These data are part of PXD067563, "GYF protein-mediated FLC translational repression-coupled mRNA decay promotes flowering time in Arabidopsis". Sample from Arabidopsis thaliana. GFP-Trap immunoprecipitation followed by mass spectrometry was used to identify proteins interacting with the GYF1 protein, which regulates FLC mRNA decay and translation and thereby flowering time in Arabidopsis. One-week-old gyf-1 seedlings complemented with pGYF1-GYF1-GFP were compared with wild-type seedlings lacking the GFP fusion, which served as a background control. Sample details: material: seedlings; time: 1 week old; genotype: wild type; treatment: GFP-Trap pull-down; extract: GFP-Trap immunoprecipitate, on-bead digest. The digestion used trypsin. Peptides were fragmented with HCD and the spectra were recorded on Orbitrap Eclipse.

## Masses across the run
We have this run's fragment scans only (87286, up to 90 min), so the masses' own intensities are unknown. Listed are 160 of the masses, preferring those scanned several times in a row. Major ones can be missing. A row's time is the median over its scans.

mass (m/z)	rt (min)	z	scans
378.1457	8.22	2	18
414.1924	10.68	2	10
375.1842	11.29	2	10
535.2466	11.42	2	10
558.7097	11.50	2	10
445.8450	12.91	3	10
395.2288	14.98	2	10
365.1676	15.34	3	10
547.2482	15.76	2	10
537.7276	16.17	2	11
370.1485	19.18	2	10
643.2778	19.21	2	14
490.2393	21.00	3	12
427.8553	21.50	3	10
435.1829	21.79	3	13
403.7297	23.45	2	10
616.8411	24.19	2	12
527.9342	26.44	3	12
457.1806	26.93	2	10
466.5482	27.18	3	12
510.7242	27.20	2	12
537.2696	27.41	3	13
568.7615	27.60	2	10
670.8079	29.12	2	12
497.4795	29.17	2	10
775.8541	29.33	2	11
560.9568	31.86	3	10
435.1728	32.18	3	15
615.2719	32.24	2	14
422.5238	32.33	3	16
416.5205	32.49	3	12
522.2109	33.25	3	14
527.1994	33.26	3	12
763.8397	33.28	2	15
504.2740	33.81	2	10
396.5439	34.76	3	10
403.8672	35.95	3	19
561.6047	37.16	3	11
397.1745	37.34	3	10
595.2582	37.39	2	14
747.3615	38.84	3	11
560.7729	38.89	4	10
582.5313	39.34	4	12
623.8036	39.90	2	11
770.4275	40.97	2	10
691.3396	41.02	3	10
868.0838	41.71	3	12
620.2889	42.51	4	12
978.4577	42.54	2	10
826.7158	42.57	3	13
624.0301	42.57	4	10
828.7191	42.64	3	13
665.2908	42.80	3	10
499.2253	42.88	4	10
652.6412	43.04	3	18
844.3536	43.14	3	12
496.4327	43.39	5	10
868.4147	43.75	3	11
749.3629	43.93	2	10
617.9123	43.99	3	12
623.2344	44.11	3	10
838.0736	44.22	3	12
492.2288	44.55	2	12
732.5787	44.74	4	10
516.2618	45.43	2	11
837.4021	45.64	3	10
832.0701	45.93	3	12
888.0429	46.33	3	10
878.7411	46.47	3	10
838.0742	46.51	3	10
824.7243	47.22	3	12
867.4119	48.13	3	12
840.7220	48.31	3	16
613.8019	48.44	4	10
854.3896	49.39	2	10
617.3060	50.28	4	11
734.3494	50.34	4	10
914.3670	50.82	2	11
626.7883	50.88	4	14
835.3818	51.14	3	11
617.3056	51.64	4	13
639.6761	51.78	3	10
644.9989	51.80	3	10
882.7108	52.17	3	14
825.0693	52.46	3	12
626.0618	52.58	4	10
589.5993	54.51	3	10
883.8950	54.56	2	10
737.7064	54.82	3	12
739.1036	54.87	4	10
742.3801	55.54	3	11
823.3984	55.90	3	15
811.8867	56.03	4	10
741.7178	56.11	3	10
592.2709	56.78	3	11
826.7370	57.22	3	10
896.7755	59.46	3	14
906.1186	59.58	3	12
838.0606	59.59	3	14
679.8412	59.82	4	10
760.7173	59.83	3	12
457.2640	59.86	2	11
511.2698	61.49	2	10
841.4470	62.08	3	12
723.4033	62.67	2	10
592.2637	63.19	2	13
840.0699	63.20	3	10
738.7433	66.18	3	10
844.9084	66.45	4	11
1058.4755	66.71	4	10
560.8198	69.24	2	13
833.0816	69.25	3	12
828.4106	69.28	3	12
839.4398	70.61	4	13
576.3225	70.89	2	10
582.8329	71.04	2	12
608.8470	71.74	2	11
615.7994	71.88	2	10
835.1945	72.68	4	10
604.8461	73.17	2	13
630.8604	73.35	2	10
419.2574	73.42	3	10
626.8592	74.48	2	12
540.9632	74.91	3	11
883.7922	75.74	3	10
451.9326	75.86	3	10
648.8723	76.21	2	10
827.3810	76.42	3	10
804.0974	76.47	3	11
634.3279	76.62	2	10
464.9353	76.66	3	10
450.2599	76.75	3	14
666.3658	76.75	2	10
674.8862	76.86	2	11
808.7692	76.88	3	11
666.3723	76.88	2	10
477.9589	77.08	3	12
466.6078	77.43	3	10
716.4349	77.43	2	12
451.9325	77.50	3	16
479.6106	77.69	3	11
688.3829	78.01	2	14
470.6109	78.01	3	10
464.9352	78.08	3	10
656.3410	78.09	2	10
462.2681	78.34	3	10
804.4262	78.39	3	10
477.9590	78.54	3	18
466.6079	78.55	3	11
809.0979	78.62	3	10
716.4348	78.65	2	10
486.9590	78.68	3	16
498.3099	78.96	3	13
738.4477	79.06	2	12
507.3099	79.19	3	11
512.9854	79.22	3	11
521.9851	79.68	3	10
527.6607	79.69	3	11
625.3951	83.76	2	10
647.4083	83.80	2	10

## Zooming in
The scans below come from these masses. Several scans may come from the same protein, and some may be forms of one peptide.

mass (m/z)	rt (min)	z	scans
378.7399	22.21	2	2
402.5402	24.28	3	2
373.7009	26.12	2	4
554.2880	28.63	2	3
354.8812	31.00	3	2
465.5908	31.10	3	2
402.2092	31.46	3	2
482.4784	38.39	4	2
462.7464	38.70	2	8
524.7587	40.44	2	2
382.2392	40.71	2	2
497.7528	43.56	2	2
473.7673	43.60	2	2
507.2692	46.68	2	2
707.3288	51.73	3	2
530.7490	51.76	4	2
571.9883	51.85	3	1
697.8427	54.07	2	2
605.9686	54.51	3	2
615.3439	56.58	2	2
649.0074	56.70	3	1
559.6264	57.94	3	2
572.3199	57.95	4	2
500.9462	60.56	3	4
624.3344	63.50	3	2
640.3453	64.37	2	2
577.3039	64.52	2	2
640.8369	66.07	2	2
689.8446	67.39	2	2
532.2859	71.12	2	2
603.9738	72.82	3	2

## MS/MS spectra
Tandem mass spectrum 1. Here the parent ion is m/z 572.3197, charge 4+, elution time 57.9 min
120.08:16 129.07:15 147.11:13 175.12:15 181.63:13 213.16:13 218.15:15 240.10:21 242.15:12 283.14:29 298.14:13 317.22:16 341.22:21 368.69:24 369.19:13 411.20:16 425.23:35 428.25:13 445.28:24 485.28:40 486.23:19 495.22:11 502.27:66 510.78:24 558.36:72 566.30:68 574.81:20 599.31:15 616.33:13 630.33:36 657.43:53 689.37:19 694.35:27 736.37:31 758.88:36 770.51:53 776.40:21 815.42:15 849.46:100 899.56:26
What each peak is:
- y1, 147.11
- y2, 218.15
- y3, 317.22
- y4, 445.28
- y5, 558.36
- y6, 657.43
- y7, 770.51
- y8, 899.56
- b4, 486.23
- b5, 599.31
- b6, 736.37
- b6^2, 368.69
- b7, 849.46
- b7^2, 425.23
- b9^2, 502.27
- b10^2, 566.30
- b11^2, 630.33
- b12^2, 694.35
- b13^2, 758.88
- b14^2, 815.42
- y4-NH3, 428.25
- internal LV, 213.16
- internal IQ, 242.15
- internal PGQ, 283.14
- internal VIQ, 341.22
- internal PGQQ, 411.20
Likeliest peptide: DRVDLHLPGQQQELVIQVAK (secure)

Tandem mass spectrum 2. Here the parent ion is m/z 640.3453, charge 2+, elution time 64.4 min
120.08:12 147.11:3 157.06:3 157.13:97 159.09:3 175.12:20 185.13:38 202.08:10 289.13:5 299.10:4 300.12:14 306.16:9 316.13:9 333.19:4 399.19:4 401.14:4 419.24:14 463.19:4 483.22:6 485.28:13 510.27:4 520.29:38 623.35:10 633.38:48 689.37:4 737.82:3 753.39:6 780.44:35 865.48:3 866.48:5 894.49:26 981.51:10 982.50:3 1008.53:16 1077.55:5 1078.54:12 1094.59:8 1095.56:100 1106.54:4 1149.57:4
What each peak is:
- y1, 175.12
- y2, 306.16
- y3, 419.24
- y4, 520.29
- y5, 633.38
- y6, 780.44
- y7, 894.49
- y8, 1008.53
- y9, 1095.56
- b2, 185.13
- y2-NH3, 289.13
- y9-H2O, 1077.55
- y9-NH3, 1078.54
- b5-NH3, 483.22
- a2, 157.13
- internal SN, 202.08
- internal SNN, 316.13
- immonium F, 120.08
Likeliest peptide: AISNNFLTLMR (secure)

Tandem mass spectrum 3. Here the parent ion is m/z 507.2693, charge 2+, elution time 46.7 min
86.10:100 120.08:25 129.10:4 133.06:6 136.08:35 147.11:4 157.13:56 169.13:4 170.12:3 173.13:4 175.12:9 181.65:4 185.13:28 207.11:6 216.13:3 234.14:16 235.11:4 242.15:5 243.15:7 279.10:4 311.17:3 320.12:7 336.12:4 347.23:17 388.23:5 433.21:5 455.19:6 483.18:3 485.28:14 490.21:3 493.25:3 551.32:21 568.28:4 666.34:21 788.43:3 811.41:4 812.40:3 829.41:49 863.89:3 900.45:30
What each peak is:
- y1, 147.11
- y2, 234.14
- y3, 347.23
- y5, 551.32
- y6, 666.34
- y7, 829.41
- y8, 900.45
- b2, 185.13
- y1-H2O, 129.10
- y2-H2O, 216.13
- a2, 157.13
- internal AY-CO, 207.11
- internal AY, 235.11
- internal YD, 279.10
- internal DGF, 320.12
- internal YDG, 336.12
- internal DGFL, 433.21
- internal YDGF, 483.18
- immonium L/I, 86.10
- immonium F, 120.08
- immonium Y, 136.08
Likeliest peptide: LAYDGFLSK (secure)

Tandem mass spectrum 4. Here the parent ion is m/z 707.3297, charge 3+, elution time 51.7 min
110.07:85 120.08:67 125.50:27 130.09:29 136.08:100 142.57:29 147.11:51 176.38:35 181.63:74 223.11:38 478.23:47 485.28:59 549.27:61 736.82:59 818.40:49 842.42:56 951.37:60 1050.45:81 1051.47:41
What each peak is:
- y1, 147.11
- y4, 478.23
- y5, 549.27
- y8, 842.42
- y15^2, 818.40
- b8, 951.37
- b9, 1050.45
- b13^2, 736.82
- y1-NH3, 130.09
- a2, 223.11
- immonium H, 110.07
- immonium F, 120.08
- immonium Y, 136.08
Likeliest peptide: YSFSHVDDVVEGHVAAMEK (probable)

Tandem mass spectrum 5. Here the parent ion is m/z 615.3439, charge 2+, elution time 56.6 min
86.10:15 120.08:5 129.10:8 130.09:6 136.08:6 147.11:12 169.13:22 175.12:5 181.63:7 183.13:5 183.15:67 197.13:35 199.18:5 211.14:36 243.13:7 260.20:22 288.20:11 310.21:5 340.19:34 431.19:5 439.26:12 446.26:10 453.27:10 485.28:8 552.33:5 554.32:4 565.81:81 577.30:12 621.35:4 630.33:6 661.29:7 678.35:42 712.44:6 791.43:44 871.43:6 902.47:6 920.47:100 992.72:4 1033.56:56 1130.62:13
What each peak is:
- y1, 147.11
- y2, 260.20
- y4, 446.26
- y5, 577.30
- y6, 678.35
- y7, 791.43
- y8, 920.47
- y9, 1033.56
- y10, 1130.62
- y10^2, 565.81
- b2, 197.13
- b3, 310.21
- b4, 439.26
- b5, 552.33
- y1-H2O, 129.10
- y1-NH3, 130.09
- y8-H2O, 902.47
- a2, 169.13
- internal PI-CO, 183.15
- internal PI, 211.14
- internal IE, 243.13
- internal PIE, 340.19
- internal MGEL, 431.19
- internal PIEI, 453.27
- internal PIEIT, 554.32
- immonium L/I, 86.10
Likeliest peptide: VPIEITMGELK (secure)

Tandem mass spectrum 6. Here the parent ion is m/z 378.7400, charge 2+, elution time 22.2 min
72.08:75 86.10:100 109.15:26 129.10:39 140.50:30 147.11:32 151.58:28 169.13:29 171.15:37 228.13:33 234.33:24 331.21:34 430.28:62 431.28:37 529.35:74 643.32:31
What each peak is:
- y3, 331.21
- y4, 430.28
- y5, 529.35
- b3, 228.13
- immonium V, 72.08
Likeliest peptide: GAVVVGVR (probable)

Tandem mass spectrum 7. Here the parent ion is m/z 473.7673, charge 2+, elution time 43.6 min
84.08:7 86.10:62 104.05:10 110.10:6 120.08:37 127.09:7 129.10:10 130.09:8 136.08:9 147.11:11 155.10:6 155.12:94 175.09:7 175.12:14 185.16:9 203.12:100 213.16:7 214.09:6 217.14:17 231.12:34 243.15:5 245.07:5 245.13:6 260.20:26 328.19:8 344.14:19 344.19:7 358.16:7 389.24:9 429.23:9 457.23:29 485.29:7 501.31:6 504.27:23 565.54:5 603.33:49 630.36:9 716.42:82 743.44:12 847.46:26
What each peak is:
- y1, 147.11
- y2, 260.20
- y3, 389.24
- y4, 504.27
- y5, 603.33
- y6, 716.42
- y7, 847.46
- b2, 231.12
- y1-H2O, 129.10
- y1-NH3, 130.09
- a2, 203.12
- internal IV-CO, 185.16
- internal IV, 213.16
- internal MI-CO, 217.14
- internal DE, 245.07
- internal MI, 245.13
- internal IVD, 328.19
- internal VDE, 344.14
- internal DEI, 358.16
- internal IVDE, 457.23
- immonium K-NH3, 84.08
- immonium L/I, 86.10
- immonium M, 104.05
Likeliest peptide: VMIVDEIK (secure)

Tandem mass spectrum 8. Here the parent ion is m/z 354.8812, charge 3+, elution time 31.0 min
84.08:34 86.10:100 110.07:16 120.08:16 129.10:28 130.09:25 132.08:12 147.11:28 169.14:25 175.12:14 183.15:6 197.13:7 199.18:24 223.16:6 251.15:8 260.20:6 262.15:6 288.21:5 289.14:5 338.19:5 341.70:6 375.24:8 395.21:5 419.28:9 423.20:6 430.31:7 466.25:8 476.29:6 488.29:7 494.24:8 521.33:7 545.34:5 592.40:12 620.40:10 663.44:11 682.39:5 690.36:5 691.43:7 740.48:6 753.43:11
What each peak is:
- y1, 147.11
- y2, 260.20
- y4, 430.31
- y5, 545.34
- y6, 682.39
- y6^2, 341.70
- y7, 753.43
- b7, 690.36
- y1-H2O, 129.10
- y1-NH3, 130.09
- a2, 183.15
- internal PV-CO, 169.14
- internal PV, 197.13
- internal VAHD, 423.20
- immonium K-NH3, 84.08
- immonium L/I, 86.10
- immonium H, 110.07
Likeliest peptide: LPVAHDGLLK (secure)

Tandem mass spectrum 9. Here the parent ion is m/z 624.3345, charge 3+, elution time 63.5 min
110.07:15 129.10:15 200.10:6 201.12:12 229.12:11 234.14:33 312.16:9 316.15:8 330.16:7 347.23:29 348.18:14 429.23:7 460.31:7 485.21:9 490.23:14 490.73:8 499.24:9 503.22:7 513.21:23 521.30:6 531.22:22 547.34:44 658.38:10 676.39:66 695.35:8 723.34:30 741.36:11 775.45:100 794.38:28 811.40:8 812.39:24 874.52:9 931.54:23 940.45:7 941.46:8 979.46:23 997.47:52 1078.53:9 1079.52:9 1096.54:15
What each peak is:
- y2, 234.14
- y3, 347.23
- y4, 460.31
- y5, 547.34
- y6, 676.39
- y7, 775.45
- y8, 874.52
- y9, 931.54
- b4, 531.22
- b6, 741.36
- b7, 812.39
- b8, 940.45
- b9, 997.47
- b9^2, 499.24
- b10, 1096.54
- y1-H2O, 129.10
- y6-H2O, 658.38
- y10-H2O^2, 521.30
- b4-H2O, 513.21
- b6-H2O, 723.34
- b7-H2O, 794.38
- b9-H2O, 979.46
- b9-H2O^2, 490.23
- b9-NH3^2, 490.73
- b10-H2O, 1078.53
- b10-NH3, 1079.52
- a4, 503.22
- internal AQ, 200.10
- internal SI, 201.12
- internal VE, 229.12
- internal ESI-H2O, 312.16
- internal VES, 316.15
- internal ESI, 330.16
- internal VESI, 429.23
- immonium H, 110.07
Likeliest peptide: ETYHPIAQGVVESILSK (secure)

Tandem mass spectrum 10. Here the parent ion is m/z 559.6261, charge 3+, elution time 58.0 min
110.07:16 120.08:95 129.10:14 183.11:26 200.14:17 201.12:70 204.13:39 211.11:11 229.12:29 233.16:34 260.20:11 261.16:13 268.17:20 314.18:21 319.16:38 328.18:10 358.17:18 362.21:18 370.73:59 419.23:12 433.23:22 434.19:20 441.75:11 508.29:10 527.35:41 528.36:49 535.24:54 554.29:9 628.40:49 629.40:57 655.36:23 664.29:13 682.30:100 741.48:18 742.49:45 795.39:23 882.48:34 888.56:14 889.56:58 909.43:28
What each peak is:
- y2, 204.13
- y3, 319.16
- y4, 434.19
- y5, 535.24
- y6, 682.30
- y7, 795.39
- y8, 909.43
- b4, 508.29
- b5, 655.36
- b5^2, 328.18
- b7, 882.48
- b7^2, 441.75
- y1-H2O, 129.10
- y6-H2O, 664.29
- b7-NH3^2, 433.23
- internal FI-CO, 233.16
- internal FI, 261.16
- immonium H, 110.07
- immonium F, 120.08
Likeliest peptide: HKLEFINIFTDDGK (secure)

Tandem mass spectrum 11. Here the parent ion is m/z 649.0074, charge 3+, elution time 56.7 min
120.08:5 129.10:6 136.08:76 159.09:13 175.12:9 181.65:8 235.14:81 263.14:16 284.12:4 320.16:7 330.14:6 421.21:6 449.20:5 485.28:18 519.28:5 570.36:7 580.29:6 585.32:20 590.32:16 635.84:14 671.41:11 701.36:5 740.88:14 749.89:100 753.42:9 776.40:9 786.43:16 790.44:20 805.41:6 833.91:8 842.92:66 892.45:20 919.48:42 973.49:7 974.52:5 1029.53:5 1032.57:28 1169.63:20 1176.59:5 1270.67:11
What each peak is:
- y5, 570.36
- y6, 671.41
- y7, 786.43
- y9, 1029.53
- b5, 585.32
- b7, 753.42
- b9, 973.49
- b10^2, 580.29
- y1-H2O, 129.10
- internal DPA, 284.12
- immonium Y, 136.08
- immonium W, 159.09
Likeliest peptide: VKLEDPAYGWDTPVNLK (probable)
Likely co-fragmented peptide: YVGEPMTHLESIASSAVR [z=3] - y1 175.12, b2 263.14, b3 320.16, b4 449.20, y5 519.28, y6 590.32, y8 790.44, y9 919.48, y10 1032.57, y11 1169.63, y12 1270.67

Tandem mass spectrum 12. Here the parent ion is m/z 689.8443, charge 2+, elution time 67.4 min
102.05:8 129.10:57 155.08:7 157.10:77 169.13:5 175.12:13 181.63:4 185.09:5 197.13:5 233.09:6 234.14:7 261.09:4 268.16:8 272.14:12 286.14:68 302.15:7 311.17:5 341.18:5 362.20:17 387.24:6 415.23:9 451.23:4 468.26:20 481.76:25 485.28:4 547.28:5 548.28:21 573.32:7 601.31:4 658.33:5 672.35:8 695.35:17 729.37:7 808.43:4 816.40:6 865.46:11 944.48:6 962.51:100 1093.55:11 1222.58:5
What each peak is:
- y2, 234.14
- y4, 362.20
- y5, 548.28
- y6, 695.35
- y7, 808.43
- y8, 865.46
- y9, 962.51
- y9^2, 481.76
- y10, 1093.55
- y10^2, 547.28
- b2, 157.10
- b3, 286.14
- a2, 129.10
- internal PG, 155.08
- internal EM-CO, 233.09
- internal EM, 261.09
- internal PGL, 268.16
- internal PGLF, 415.23
- internal PGLFW, 601.31
- internal PGLFWG, 658.33
- immonium E, 102.05
Likeliest peptide: GVEMPGLFWGASK (secure)

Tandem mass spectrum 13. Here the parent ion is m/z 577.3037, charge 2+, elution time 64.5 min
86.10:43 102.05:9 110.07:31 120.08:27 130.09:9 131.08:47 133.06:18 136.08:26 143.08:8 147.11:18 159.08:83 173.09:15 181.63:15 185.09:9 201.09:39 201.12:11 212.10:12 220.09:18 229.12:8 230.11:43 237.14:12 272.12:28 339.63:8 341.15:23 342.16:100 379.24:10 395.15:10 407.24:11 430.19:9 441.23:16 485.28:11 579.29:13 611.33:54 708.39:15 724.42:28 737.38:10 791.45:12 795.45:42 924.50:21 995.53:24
What each peak is:
- y2, 342.16
- y3, 441.23
- y5, 611.33
- y6, 724.42
- y7, 795.45
- y8, 924.50
- y9, 995.53
- b2, 159.08
- b3, 230.11
- b5, 430.19
- b3-H2O, 212.10
- b4-H2O, 341.15
- a2, 131.08
- internal AA, 143.08
- internal AE-CO, 173.09
- internal AE, 201.09
- internal VH, 237.14
- internal AAE, 272.12
- internal GLVH, 407.24
- immonium L/I, 86.10
- immonium E, 102.05
- immonium H, 110.07
Likeliest peptide: SAAEALGLVHW (secure)

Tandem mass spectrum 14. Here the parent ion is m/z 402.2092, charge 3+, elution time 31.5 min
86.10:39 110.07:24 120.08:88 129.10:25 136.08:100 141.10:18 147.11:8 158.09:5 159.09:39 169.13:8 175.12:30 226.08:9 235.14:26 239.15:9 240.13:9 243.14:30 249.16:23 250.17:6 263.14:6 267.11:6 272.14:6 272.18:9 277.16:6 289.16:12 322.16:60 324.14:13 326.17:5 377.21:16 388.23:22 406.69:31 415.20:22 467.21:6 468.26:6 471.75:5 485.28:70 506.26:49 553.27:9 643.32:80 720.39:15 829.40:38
What each peak is:
- y1, 175.12
- y3, 377.21
- y4, 506.26
- y5, 643.32
- y5^2, 322.16
- y6, 829.40
- y6^2, 415.20
- y7^2, 471.75
- y8^2, 553.27
- b2, 263.14
- y1-NH3, 158.09
- y6-NH3^2, 406.69
- a2, 235.14
- internal YL-CO, 249.16
- internal HE, 267.11
- internal YL, 277.16
- internal WH, 324.14
- immonium L/I, 86.10
- immonium H, 110.07
- immonium Y, 136.08
- immonium W, 159.09
Likeliest peptide: VYLWHETTR (secure)

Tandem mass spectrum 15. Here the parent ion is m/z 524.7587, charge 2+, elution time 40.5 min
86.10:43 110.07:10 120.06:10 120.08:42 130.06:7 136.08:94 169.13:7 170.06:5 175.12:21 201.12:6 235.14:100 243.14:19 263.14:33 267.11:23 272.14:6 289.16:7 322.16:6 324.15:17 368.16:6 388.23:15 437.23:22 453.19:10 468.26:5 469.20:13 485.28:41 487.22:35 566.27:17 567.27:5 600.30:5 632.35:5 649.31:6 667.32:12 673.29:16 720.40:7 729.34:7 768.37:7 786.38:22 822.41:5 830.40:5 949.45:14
Against scan 14, this peptide measures about 156.10 Da lighter. Recurring here: that scan's b2. Shifted by that mass: scan 14's y5 to 487.22 (y4 here), y6 to 673.29 (y5 here).
What each peak is:
- y1, 120.06
- y4, 487.22
- y5, 673.29
- y6, 786.38
- y7, 949.45
- b2, 263.14
- y4-H2O, 469.20
- y6-H2O, 768.37
- a2, 235.14
- internal HE, 267.11
- internal WH, 324.15
- internal HET, 368.16
- internal LWH, 437.23
- internal WHE, 453.19
- internal LWHE, 566.27
- internal YLWH, 600.30
- immonium L/I, 86.10
- immonium H, 110.07
- immonium Y, 136.08
Likeliest peptide: VYLWHETT (secure)

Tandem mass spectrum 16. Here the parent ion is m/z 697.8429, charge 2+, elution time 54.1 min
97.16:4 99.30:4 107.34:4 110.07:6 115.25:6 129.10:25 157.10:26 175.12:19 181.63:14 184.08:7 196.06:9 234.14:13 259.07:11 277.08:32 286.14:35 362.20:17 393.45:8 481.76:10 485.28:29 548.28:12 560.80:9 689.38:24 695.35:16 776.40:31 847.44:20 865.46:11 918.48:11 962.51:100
Compared with scan 12, this peptide measures about 16.00 Da heavier. Shared peaks include that scan's b3, y2, y4, y5, y6, y8, y9 and y9^2.
What each peak is:
- y2, 234.14
- y4, 362.20
- y5, 548.28
- y6, 695.35
- y8, 865.46
- y9, 962.51
- y9^2, 481.76
- b2, 157.10
- b3, 286.14
- y8-H2O, 847.44
- a2, 129.10
- internal EM[Oxidation]-H2O, 259.07
- internal EM[Oxidation], 277.08
Likeliest peptide: GVEM[Oxidation]PGLFWGASK (secure)

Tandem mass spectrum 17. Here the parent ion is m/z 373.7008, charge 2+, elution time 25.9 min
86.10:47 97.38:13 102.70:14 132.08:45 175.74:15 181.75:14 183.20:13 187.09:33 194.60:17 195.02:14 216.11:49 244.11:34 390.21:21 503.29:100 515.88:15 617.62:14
What each peak is:
- y4, 390.21
- y5, 503.29
- b2, 244.11
- a2, 216.11
- immonium L/I, 86.10
Likeliest peptide: GWLGSAR (probable)

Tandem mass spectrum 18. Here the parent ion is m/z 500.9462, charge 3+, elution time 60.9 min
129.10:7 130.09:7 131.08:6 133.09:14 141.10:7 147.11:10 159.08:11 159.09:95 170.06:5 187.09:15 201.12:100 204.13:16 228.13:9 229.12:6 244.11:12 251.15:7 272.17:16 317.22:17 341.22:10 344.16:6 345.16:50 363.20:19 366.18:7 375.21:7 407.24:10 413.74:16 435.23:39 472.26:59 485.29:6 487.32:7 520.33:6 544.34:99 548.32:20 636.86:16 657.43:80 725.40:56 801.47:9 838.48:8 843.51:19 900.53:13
What each peak is:
- y1, 147.11
- y3, 375.21
- y4, 472.26
- y7, 725.40
- y7^2, 363.20
- y8, 838.48
- y12^2, 636.86
- b2, 229.12
- y1-H2O, 129.10
- y1-NH3, 130.09
- a2, 201.12
- internal PTVH, 435.23
- internal PTVHI, 548.32
Likeliest peptide: DIPTVHIPGVPPMK (probable)
Likely co-fragmented peptide: TGWIGGLLGK [z=2] - b2 159.08, y2 204.13, y3 317.22, b3 345.16, y5 487.32, y6 544.34, y7 657.43, y8 843.51, y9 900.53

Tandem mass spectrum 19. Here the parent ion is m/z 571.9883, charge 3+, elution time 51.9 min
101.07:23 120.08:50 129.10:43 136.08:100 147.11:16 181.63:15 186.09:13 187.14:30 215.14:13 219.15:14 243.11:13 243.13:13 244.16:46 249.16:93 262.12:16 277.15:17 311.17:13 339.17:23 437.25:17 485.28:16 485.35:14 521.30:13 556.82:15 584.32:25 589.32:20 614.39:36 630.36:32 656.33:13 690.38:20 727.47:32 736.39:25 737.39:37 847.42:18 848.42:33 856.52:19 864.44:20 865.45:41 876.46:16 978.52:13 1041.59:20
What each peak is:
- y1, 147.11
- y2, 244.16
- y4, 485.35
- y5, 614.39
- y6, 727.47
- y7, 856.52
- y9, 1041.59
- y9^2, 521.30
- y10^2, 556.82
- y11^2, 630.36
- b2, 243.11
- y1-H2O, 129.10
- b3-NH3, 339.17
- b4-H2O, 437.25
- b5-H2O, 584.32
- b6-NH3, 656.33
- a1, 101.07
- immonium F, 120.08
Likeliest peptide: QNLVFAGQELELKPK (secure)

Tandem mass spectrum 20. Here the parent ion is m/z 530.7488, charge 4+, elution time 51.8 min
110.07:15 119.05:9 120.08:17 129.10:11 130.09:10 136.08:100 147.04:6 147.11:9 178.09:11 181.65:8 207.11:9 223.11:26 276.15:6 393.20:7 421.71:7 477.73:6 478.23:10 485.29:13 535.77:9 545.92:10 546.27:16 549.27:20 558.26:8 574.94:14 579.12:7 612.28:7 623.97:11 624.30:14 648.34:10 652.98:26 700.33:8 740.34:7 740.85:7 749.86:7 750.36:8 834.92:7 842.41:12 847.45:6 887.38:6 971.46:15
Same neutral mass as scan 4, in a different charge state and at about the same time. Recurring here: that scan's y1, y4, y5 and y8.
What each peak is:
- y1, 147.11
- y2, 276.15
- y4, 478.23
- y5, 549.27
- y6, 648.34
- y7^2, 393.20
- y8, 842.41
- y8^2, 421.71
- y9, 971.46
- y10^2, 535.77
- y13^2, 700.33
- y14^2, 749.86
- y15^3, 545.92
- y16^3, 574.94
- y17^3, 623.97
- y18^3, 652.98
- y1-H2O, 129.10
- y1-NH3, 130.09
- y9-NH3^2, 477.73
- y14-H2O^2, 740.85
- a2, 223.11
- immonium H, 110.07
- immonium F, 120.08
- immonium Y, 136.08
- y17^3 13C, 624.30
- y14^2 13C, 750.36
Likeliest peptide: YSFSHVDDVVEGHVAAMEK (secure)

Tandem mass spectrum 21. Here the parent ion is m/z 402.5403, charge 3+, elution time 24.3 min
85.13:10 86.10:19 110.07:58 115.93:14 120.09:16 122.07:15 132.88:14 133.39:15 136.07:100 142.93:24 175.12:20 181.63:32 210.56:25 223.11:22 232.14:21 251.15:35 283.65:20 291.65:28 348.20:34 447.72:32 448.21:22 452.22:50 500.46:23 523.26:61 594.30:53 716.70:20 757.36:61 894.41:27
What each peak is:
- y1, 175.12
- y2, 232.14
- y4, 452.22
- y5, 523.26
- y6, 594.30
- y7, 757.36
- y8, 894.41
- y8^2, 447.72
- internal LH, 251.15
- internal PLH, 348.20
- immonium L/I, 86.10
- immonium H, 110.07
- immonium Y, 136.07
Likeliest peptide: TPLHYAAGYGR (secure)

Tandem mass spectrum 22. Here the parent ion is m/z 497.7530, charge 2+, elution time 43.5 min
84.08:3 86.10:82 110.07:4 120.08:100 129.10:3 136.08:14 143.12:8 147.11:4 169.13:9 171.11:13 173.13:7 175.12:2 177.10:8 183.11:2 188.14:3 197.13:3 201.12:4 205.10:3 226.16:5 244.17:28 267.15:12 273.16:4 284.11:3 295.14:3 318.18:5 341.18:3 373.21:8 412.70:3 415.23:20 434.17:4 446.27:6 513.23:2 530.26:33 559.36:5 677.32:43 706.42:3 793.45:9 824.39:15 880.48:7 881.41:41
What each peak is:
- y1, 147.11
- y2, 244.17
- y4, 415.23
- y5, 530.26
- y6, 677.32
- y7, 824.39
- y7^2, 412.70
- y8, 881.41
- b2, 171.11
- b3, 318.18
- y1-H2O, 129.10
- y2-H2O, 226.16
- y3-NH3, 341.18
- y5-NH3, 513.23
- a2, 143.12
- internal GF-CO, 177.10
- internal GF, 205.10
- internal FF-CO, 267.15
- internal FF, 295.14
- internal FDGN, 434.17
- immonium K-NH3, 84.08
- immonium L/I, 86.10
- immonium F, 120.08
Likeliest peptide: LGFFDGNPK (secure)
Likely co-fragmented peptide: ISSFITAVR [z=2] - y1 175.12, b2 201.12, y4 446.27, y5 559.36, y6 706.42, y7 793.45, y8 880.48

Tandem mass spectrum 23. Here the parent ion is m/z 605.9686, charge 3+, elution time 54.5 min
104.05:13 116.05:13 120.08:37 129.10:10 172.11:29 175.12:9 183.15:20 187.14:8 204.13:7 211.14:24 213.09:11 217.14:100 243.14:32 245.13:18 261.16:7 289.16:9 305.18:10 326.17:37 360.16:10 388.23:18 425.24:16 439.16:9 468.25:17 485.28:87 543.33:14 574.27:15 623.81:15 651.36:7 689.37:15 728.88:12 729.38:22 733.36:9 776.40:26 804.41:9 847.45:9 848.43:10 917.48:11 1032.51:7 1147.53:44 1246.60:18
What each peak is:
- y2, 204.13
- y3, 305.18
- y4, 468.25
- y6, 733.36
- y7, 804.41
- y8, 917.48
- y9, 1032.51
- y10, 1147.53
- y10^2, 574.27
- y11, 1246.60
- y11^2, 623.81
- y13^2, 728.88
- b2, 245.13
- b3, 360.16
- y1-H2O, 129.10
- b6-H2O, 651.36
- a2, 217.14
- internal PL-CO, 183.15
- internal PL, 211.14
- internal DP, 213.09
- internal IDP, 326.17
- internal DPLV, 425.24
- immonium M, 104.05
- y13^2 13C, 729.38
Likeliest peptide: MIDPLVN[Deamidated]DLAQHYTGK (secure)

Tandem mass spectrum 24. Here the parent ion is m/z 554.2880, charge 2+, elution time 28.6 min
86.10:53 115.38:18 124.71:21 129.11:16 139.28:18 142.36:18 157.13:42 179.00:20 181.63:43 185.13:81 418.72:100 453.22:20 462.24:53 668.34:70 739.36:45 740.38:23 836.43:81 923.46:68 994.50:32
What each peak is:
- y6, 668.34
- y7, 739.36
- y8, 836.43
- y8^2, 418.72
- y9, 923.46
- y9^2, 462.24
- y10, 994.50
- b2, 185.13
- y1-H2O, 129.11
- y9-H2O^2, 453.22
- a2, 157.13
- immonium L/I, 86.10
Likeliest peptide: LASPAFSEASK (secure)

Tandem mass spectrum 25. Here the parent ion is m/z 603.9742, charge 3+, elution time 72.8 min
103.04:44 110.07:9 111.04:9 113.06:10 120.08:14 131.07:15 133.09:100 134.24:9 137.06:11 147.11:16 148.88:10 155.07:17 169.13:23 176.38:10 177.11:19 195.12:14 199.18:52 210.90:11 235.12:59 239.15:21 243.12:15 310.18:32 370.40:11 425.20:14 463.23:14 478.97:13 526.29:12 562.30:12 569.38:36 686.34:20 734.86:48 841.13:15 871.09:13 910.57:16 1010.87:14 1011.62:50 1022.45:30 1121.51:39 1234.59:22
What each peak is:
- y1, 147.11
- y2, 310.18
- y3, 425.20
- y8, 1022.45
- y9, 1121.51
- y10, 1234.59
- y11^2, 686.34
- y12^2, 734.86
- a2, 199.18
- internal IDPH, 463.23
- immonium H, 110.07
- immonium F, 120.08
Likeliest peptide: IIDPHLVSTFFDDYK (secure)

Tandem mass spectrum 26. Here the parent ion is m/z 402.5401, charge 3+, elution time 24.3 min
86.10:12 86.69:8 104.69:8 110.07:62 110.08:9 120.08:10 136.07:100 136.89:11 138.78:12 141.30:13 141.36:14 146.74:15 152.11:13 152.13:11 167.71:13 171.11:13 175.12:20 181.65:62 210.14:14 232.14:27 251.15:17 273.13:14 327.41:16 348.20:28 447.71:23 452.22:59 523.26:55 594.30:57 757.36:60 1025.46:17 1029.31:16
The same precursor as scan 21 and at about the same time. Shared peaks include that scan's y1, y2, y4, y5, y6, y7 and y8^2.
What each peak is:
- y1, 175.12
- y2, 232.14
- y4, 452.22
- y5, 523.26
- y6, 594.30
- y7, 757.36
- y8^2, 447.71
- a2, 171.11
- internal LH, 251.15
- internal PLH, 348.20
- immonium L/I, 86.10
- immonium H, 110.07
- immonium Y, 136.07
Likeliest peptide: TPLHYAAGYGR (secure)

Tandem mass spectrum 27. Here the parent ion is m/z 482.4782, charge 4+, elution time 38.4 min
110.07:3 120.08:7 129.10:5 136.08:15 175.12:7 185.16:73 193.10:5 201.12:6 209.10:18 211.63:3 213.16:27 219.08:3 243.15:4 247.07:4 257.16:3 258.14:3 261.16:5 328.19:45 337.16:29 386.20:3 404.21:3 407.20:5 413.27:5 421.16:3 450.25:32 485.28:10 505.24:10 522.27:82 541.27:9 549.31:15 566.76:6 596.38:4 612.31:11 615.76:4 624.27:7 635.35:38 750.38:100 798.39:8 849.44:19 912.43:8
What each peak is:
- y3, 404.21
- y4, 541.27
- y5, 612.31
- y6, 798.39
- y7, 912.43
- y9^2, 566.76
- y10^2, 624.27
- b2, 209.10
- b3, 337.16
- b4, 450.25
- b5, 549.31
- y1-H2O, 129.10
- y2-H2O, 257.16
- y2-NH3, 258.14
- y3-H2O, 386.20
- y10-NH3^2, 615.76
- immonium H, 110.07
- immonium Y, 136.08
Likeliest peptide: AHQLVMDGYNWAHEQK (secure)
Likely co-fragmented peptide: IVDIPSYR [z=2] - y1 175.12, b2 213.16, b3 328.19, y4 522.27, y5 635.35, y6 750.38, y7 849.44

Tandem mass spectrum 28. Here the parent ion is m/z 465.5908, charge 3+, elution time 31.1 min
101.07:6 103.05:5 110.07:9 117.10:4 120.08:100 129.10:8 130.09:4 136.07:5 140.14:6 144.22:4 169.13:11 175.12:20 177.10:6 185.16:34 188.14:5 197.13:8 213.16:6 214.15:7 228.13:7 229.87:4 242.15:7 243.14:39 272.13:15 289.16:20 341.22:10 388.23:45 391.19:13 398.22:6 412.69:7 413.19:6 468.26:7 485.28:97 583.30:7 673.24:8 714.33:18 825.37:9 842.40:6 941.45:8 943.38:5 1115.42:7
What each peak is:
- y3, 398.22
- y6, 714.33
- y7, 842.40
- y8, 941.45
- b2, 213.16
- b3, 341.22
- y1-H2O, 129.10
- y1-NH3, 130.09
- y2-H2O, 243.14
- y7-NH3, 825.37
- y7-NH3^2, 413.19
- y10-NH3^2, 583.30
- a2, 185.16
- immonium Q, 101.07
- immonium H, 110.07
Likeliest peptide: LVQLVQGMQHNK (secure)

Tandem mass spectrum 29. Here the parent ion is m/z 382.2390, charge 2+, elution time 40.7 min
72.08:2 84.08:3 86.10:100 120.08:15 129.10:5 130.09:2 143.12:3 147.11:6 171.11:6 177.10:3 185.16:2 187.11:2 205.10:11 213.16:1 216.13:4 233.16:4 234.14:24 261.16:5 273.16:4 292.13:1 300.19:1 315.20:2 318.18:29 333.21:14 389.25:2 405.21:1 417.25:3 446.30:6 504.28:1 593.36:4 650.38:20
What each peak is:
- y1, 147.11
- y2, 234.14
- y3, 333.21
- y4, 446.30
- y5, 593.36
- y6, 650.38
- b2, 171.11
- b3, 318.18
- y1-H2O, 129.10
- y1-NH3, 130.09
- y2-H2O, 216.13
- y3-H2O, 315.20
- a2, 143.12
- internal GF-CO, 177.10
- internal LV-CO, 185.16
- internal VS, 187.11
- internal GF, 205.10
- internal LV, 213.16
- internal FL-CO, 233.16
- internal FL, 261.16
- internal LVS, 300.19
- internal GFLV, 417.25
- immonium V, 72.08
- immonium K-NH3, 84.08
- immonium L/I, 86.10
- immonium F, 120.08
Likeliest peptide: IGFLVSK (secure)

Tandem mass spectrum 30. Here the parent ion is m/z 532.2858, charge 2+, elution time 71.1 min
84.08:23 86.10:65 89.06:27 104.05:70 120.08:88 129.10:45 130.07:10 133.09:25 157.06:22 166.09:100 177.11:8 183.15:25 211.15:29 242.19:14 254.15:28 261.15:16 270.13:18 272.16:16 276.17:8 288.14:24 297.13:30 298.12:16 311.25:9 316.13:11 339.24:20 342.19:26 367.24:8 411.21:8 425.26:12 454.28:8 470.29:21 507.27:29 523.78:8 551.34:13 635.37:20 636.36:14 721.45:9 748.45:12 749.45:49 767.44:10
What each peak is:
- y1, 166.09
- y2, 297.13
- y4, 507.27
- y5, 635.37
- y6, 748.45
- b2, 316.13
- b6, 767.44
- b2-H2O, 298.12
- b3-H2O, 411.21
- b5-H2O, 636.36
- b6-H2O, 749.45
- a2, 288.14
- p-NH3^2, 523.78
- internal PI-CO, 183.15
- internal PI, 211.15
- internal LK, 242.19
- internal LKP, 339.24
- internal PIM, 342.19
- internal KPIM, 470.29
- immonium K-NH3, 84.08
- immonium L/I, 86.10
- immonium M, 104.05
- immonium F, 120.08
Likeliest peptide: EWLKPIMF (secure)

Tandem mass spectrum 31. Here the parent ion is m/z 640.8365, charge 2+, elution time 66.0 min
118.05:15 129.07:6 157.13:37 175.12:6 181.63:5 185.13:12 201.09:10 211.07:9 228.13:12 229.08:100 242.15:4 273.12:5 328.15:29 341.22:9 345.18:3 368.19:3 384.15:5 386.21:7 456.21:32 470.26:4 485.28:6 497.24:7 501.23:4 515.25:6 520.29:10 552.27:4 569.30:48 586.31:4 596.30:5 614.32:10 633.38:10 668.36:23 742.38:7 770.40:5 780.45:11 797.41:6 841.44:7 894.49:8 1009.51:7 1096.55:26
Relative to scan 2, the neutral mass is about 0.98 Da heavier. Shared peaks include that scan's b2, y1, y4, y5, y6 and y7. Moved by the same mass: that scan's y8 to 1009.51, y9 to 1096.55.
What each peak is:
- y1, 175.12
- y4, 520.29
- y5, 633.38
- y6, 780.45
- y7, 894.49
- y8, 1009.51
- y9, 1096.55
- b2, 185.13
- b5, 501.23
- a2, 157.13
Likeliest peptide: AISN[Deamidated]NFLTLMR (favoured); alternatively AISNN[Deamidated]FLTLMR (outside chance)

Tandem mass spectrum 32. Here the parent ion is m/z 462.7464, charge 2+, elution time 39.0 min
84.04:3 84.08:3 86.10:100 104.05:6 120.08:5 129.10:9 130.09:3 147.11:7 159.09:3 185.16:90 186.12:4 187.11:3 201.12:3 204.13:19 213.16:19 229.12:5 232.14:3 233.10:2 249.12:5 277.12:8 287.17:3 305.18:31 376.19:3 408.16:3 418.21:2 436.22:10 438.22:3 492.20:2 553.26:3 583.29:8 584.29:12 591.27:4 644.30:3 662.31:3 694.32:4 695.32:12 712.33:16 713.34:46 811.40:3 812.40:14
What each peak is:
- y1, 147.11
- y2, 204.13
- y3, 305.18
- y4, 436.22
- y5, 583.29
- y6, 712.33
- y7, 811.40
- b2, 213.16
- y1-H2O, 129.10
- y1-NH3, 130.09
- y2-H2O, 186.12
- y2-NH3, 187.11
- y3-H2O, 287.17
- y4-H2O, 418.21
- y6-H2O, 694.32
- a2, 185.16
- internal VE-CO, 201.12
- internal VE, 229.12
- internal MT, 233.10
- internal EF-CO, 249.12
- internal EF, 277.12
- internal VEF, 376.19
- internal EFM, 408.16
- immonium E-H2O, 84.04
- immonium K-NH3, 84.08
- immonium L/I, 86.10
- immonium M, 104.05
- immonium F, 120.08
Likeliest peptide: LVEFMTGK (secure)

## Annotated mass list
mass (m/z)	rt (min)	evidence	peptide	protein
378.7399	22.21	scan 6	GAVVVGVR	SPP
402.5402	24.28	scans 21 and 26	TPLHYAAGYGR	AKR2A (or a close relative)
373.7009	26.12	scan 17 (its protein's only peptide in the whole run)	GWLGSAR	At5g18950 (rests on one peptide)
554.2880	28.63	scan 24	LASPAFSEASK	CAS
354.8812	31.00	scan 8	LPVAHDGLLK	SPP
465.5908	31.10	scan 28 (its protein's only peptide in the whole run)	LVQLVQGMQHNK	ARA1 (rests on one peptide)
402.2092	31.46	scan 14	VYLWHETTR	psaC
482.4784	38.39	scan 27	AHQLVMDGYNWAHEQK	PP2A3
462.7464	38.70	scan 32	LVEFMTGK	RPL18B (or a close relative)
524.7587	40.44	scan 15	VYLWHETT	psaC
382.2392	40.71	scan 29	IGFLVSK	BXL4
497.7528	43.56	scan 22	LGFFDGNPK	BXL4
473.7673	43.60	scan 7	VMIVDEIK	UGT88A1
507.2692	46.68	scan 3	LAYDGFLSK	PGL2
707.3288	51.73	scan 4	YSFSHVDDVVEGHVAAMEK	RNA helicase (A0A178US90)
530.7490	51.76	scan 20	YSFSHVDDVVEGHVAAMEK	RNA helicase (A0A178US90)
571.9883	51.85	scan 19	QNLVFAGQELELKPK	LA1
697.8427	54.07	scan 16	GVEM[Oxidation]PGLFWGASK	At5g19510
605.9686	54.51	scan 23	MIDPLVN[Deamidated]DLAQHYTGK	TRXM2
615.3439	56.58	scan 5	VPIEITMGELK	At1g60710 (or a close relative)
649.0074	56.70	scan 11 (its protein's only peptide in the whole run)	VKLEDPAYGWDTPVNLK	PP2A1 (rests on one peptide)
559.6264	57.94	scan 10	HKLEFINIFTDDGK	TWN2
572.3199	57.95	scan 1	DRVDLHLPGQQQELVIQVAK	BXL4
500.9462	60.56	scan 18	DIPTVHIPGVPPMK	UGT88A1
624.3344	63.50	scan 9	ETYHPIAQGVVESILSK	LKHA4
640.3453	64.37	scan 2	AISNNFLTLMR	BXL4
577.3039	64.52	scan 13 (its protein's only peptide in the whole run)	SAAEALGLVHW	Uncharacterized protein (A0A5S9X6U9) (rests on one peptide)
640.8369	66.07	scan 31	AISN[Deamidated]NFLTLMR (site uncertain)	BXL4
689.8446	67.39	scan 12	GVEMPGLFWGASK	At5g19510
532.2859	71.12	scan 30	EWLKPIMF	At1g74260
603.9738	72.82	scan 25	IIDPHLVSTFFDDYK	hypothetical protein (A0A7G2DS93)

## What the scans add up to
- Scans 1, 2, 22, 29 and 31: 4 peptides of Beta-D-xylosidase 4 (BXL4, Q9FLG1). These scans cover residues 83-89, 366-385 and 515-534 of its 784 residues.
- Scans 6 and 8: 2 peptides of Stromal processing peptidase, chloroplastic (SPP, Q9FIH8). These scans cover residues 804-811 and 1037-1046 of its 1265 residues.
- Scans 7 and 18: 2 peptides of UDP-glycosyltransferase 88A1 (UGT88A1, Q9LK73). These scans cover residues 167-180 and 389-396 of its 462 residues.
- Scans 14 and 15: 2 peptides of Photosystem I iron-sulfur center (psaC, P62090). These scans cover residues 67-75 of its 81 residues.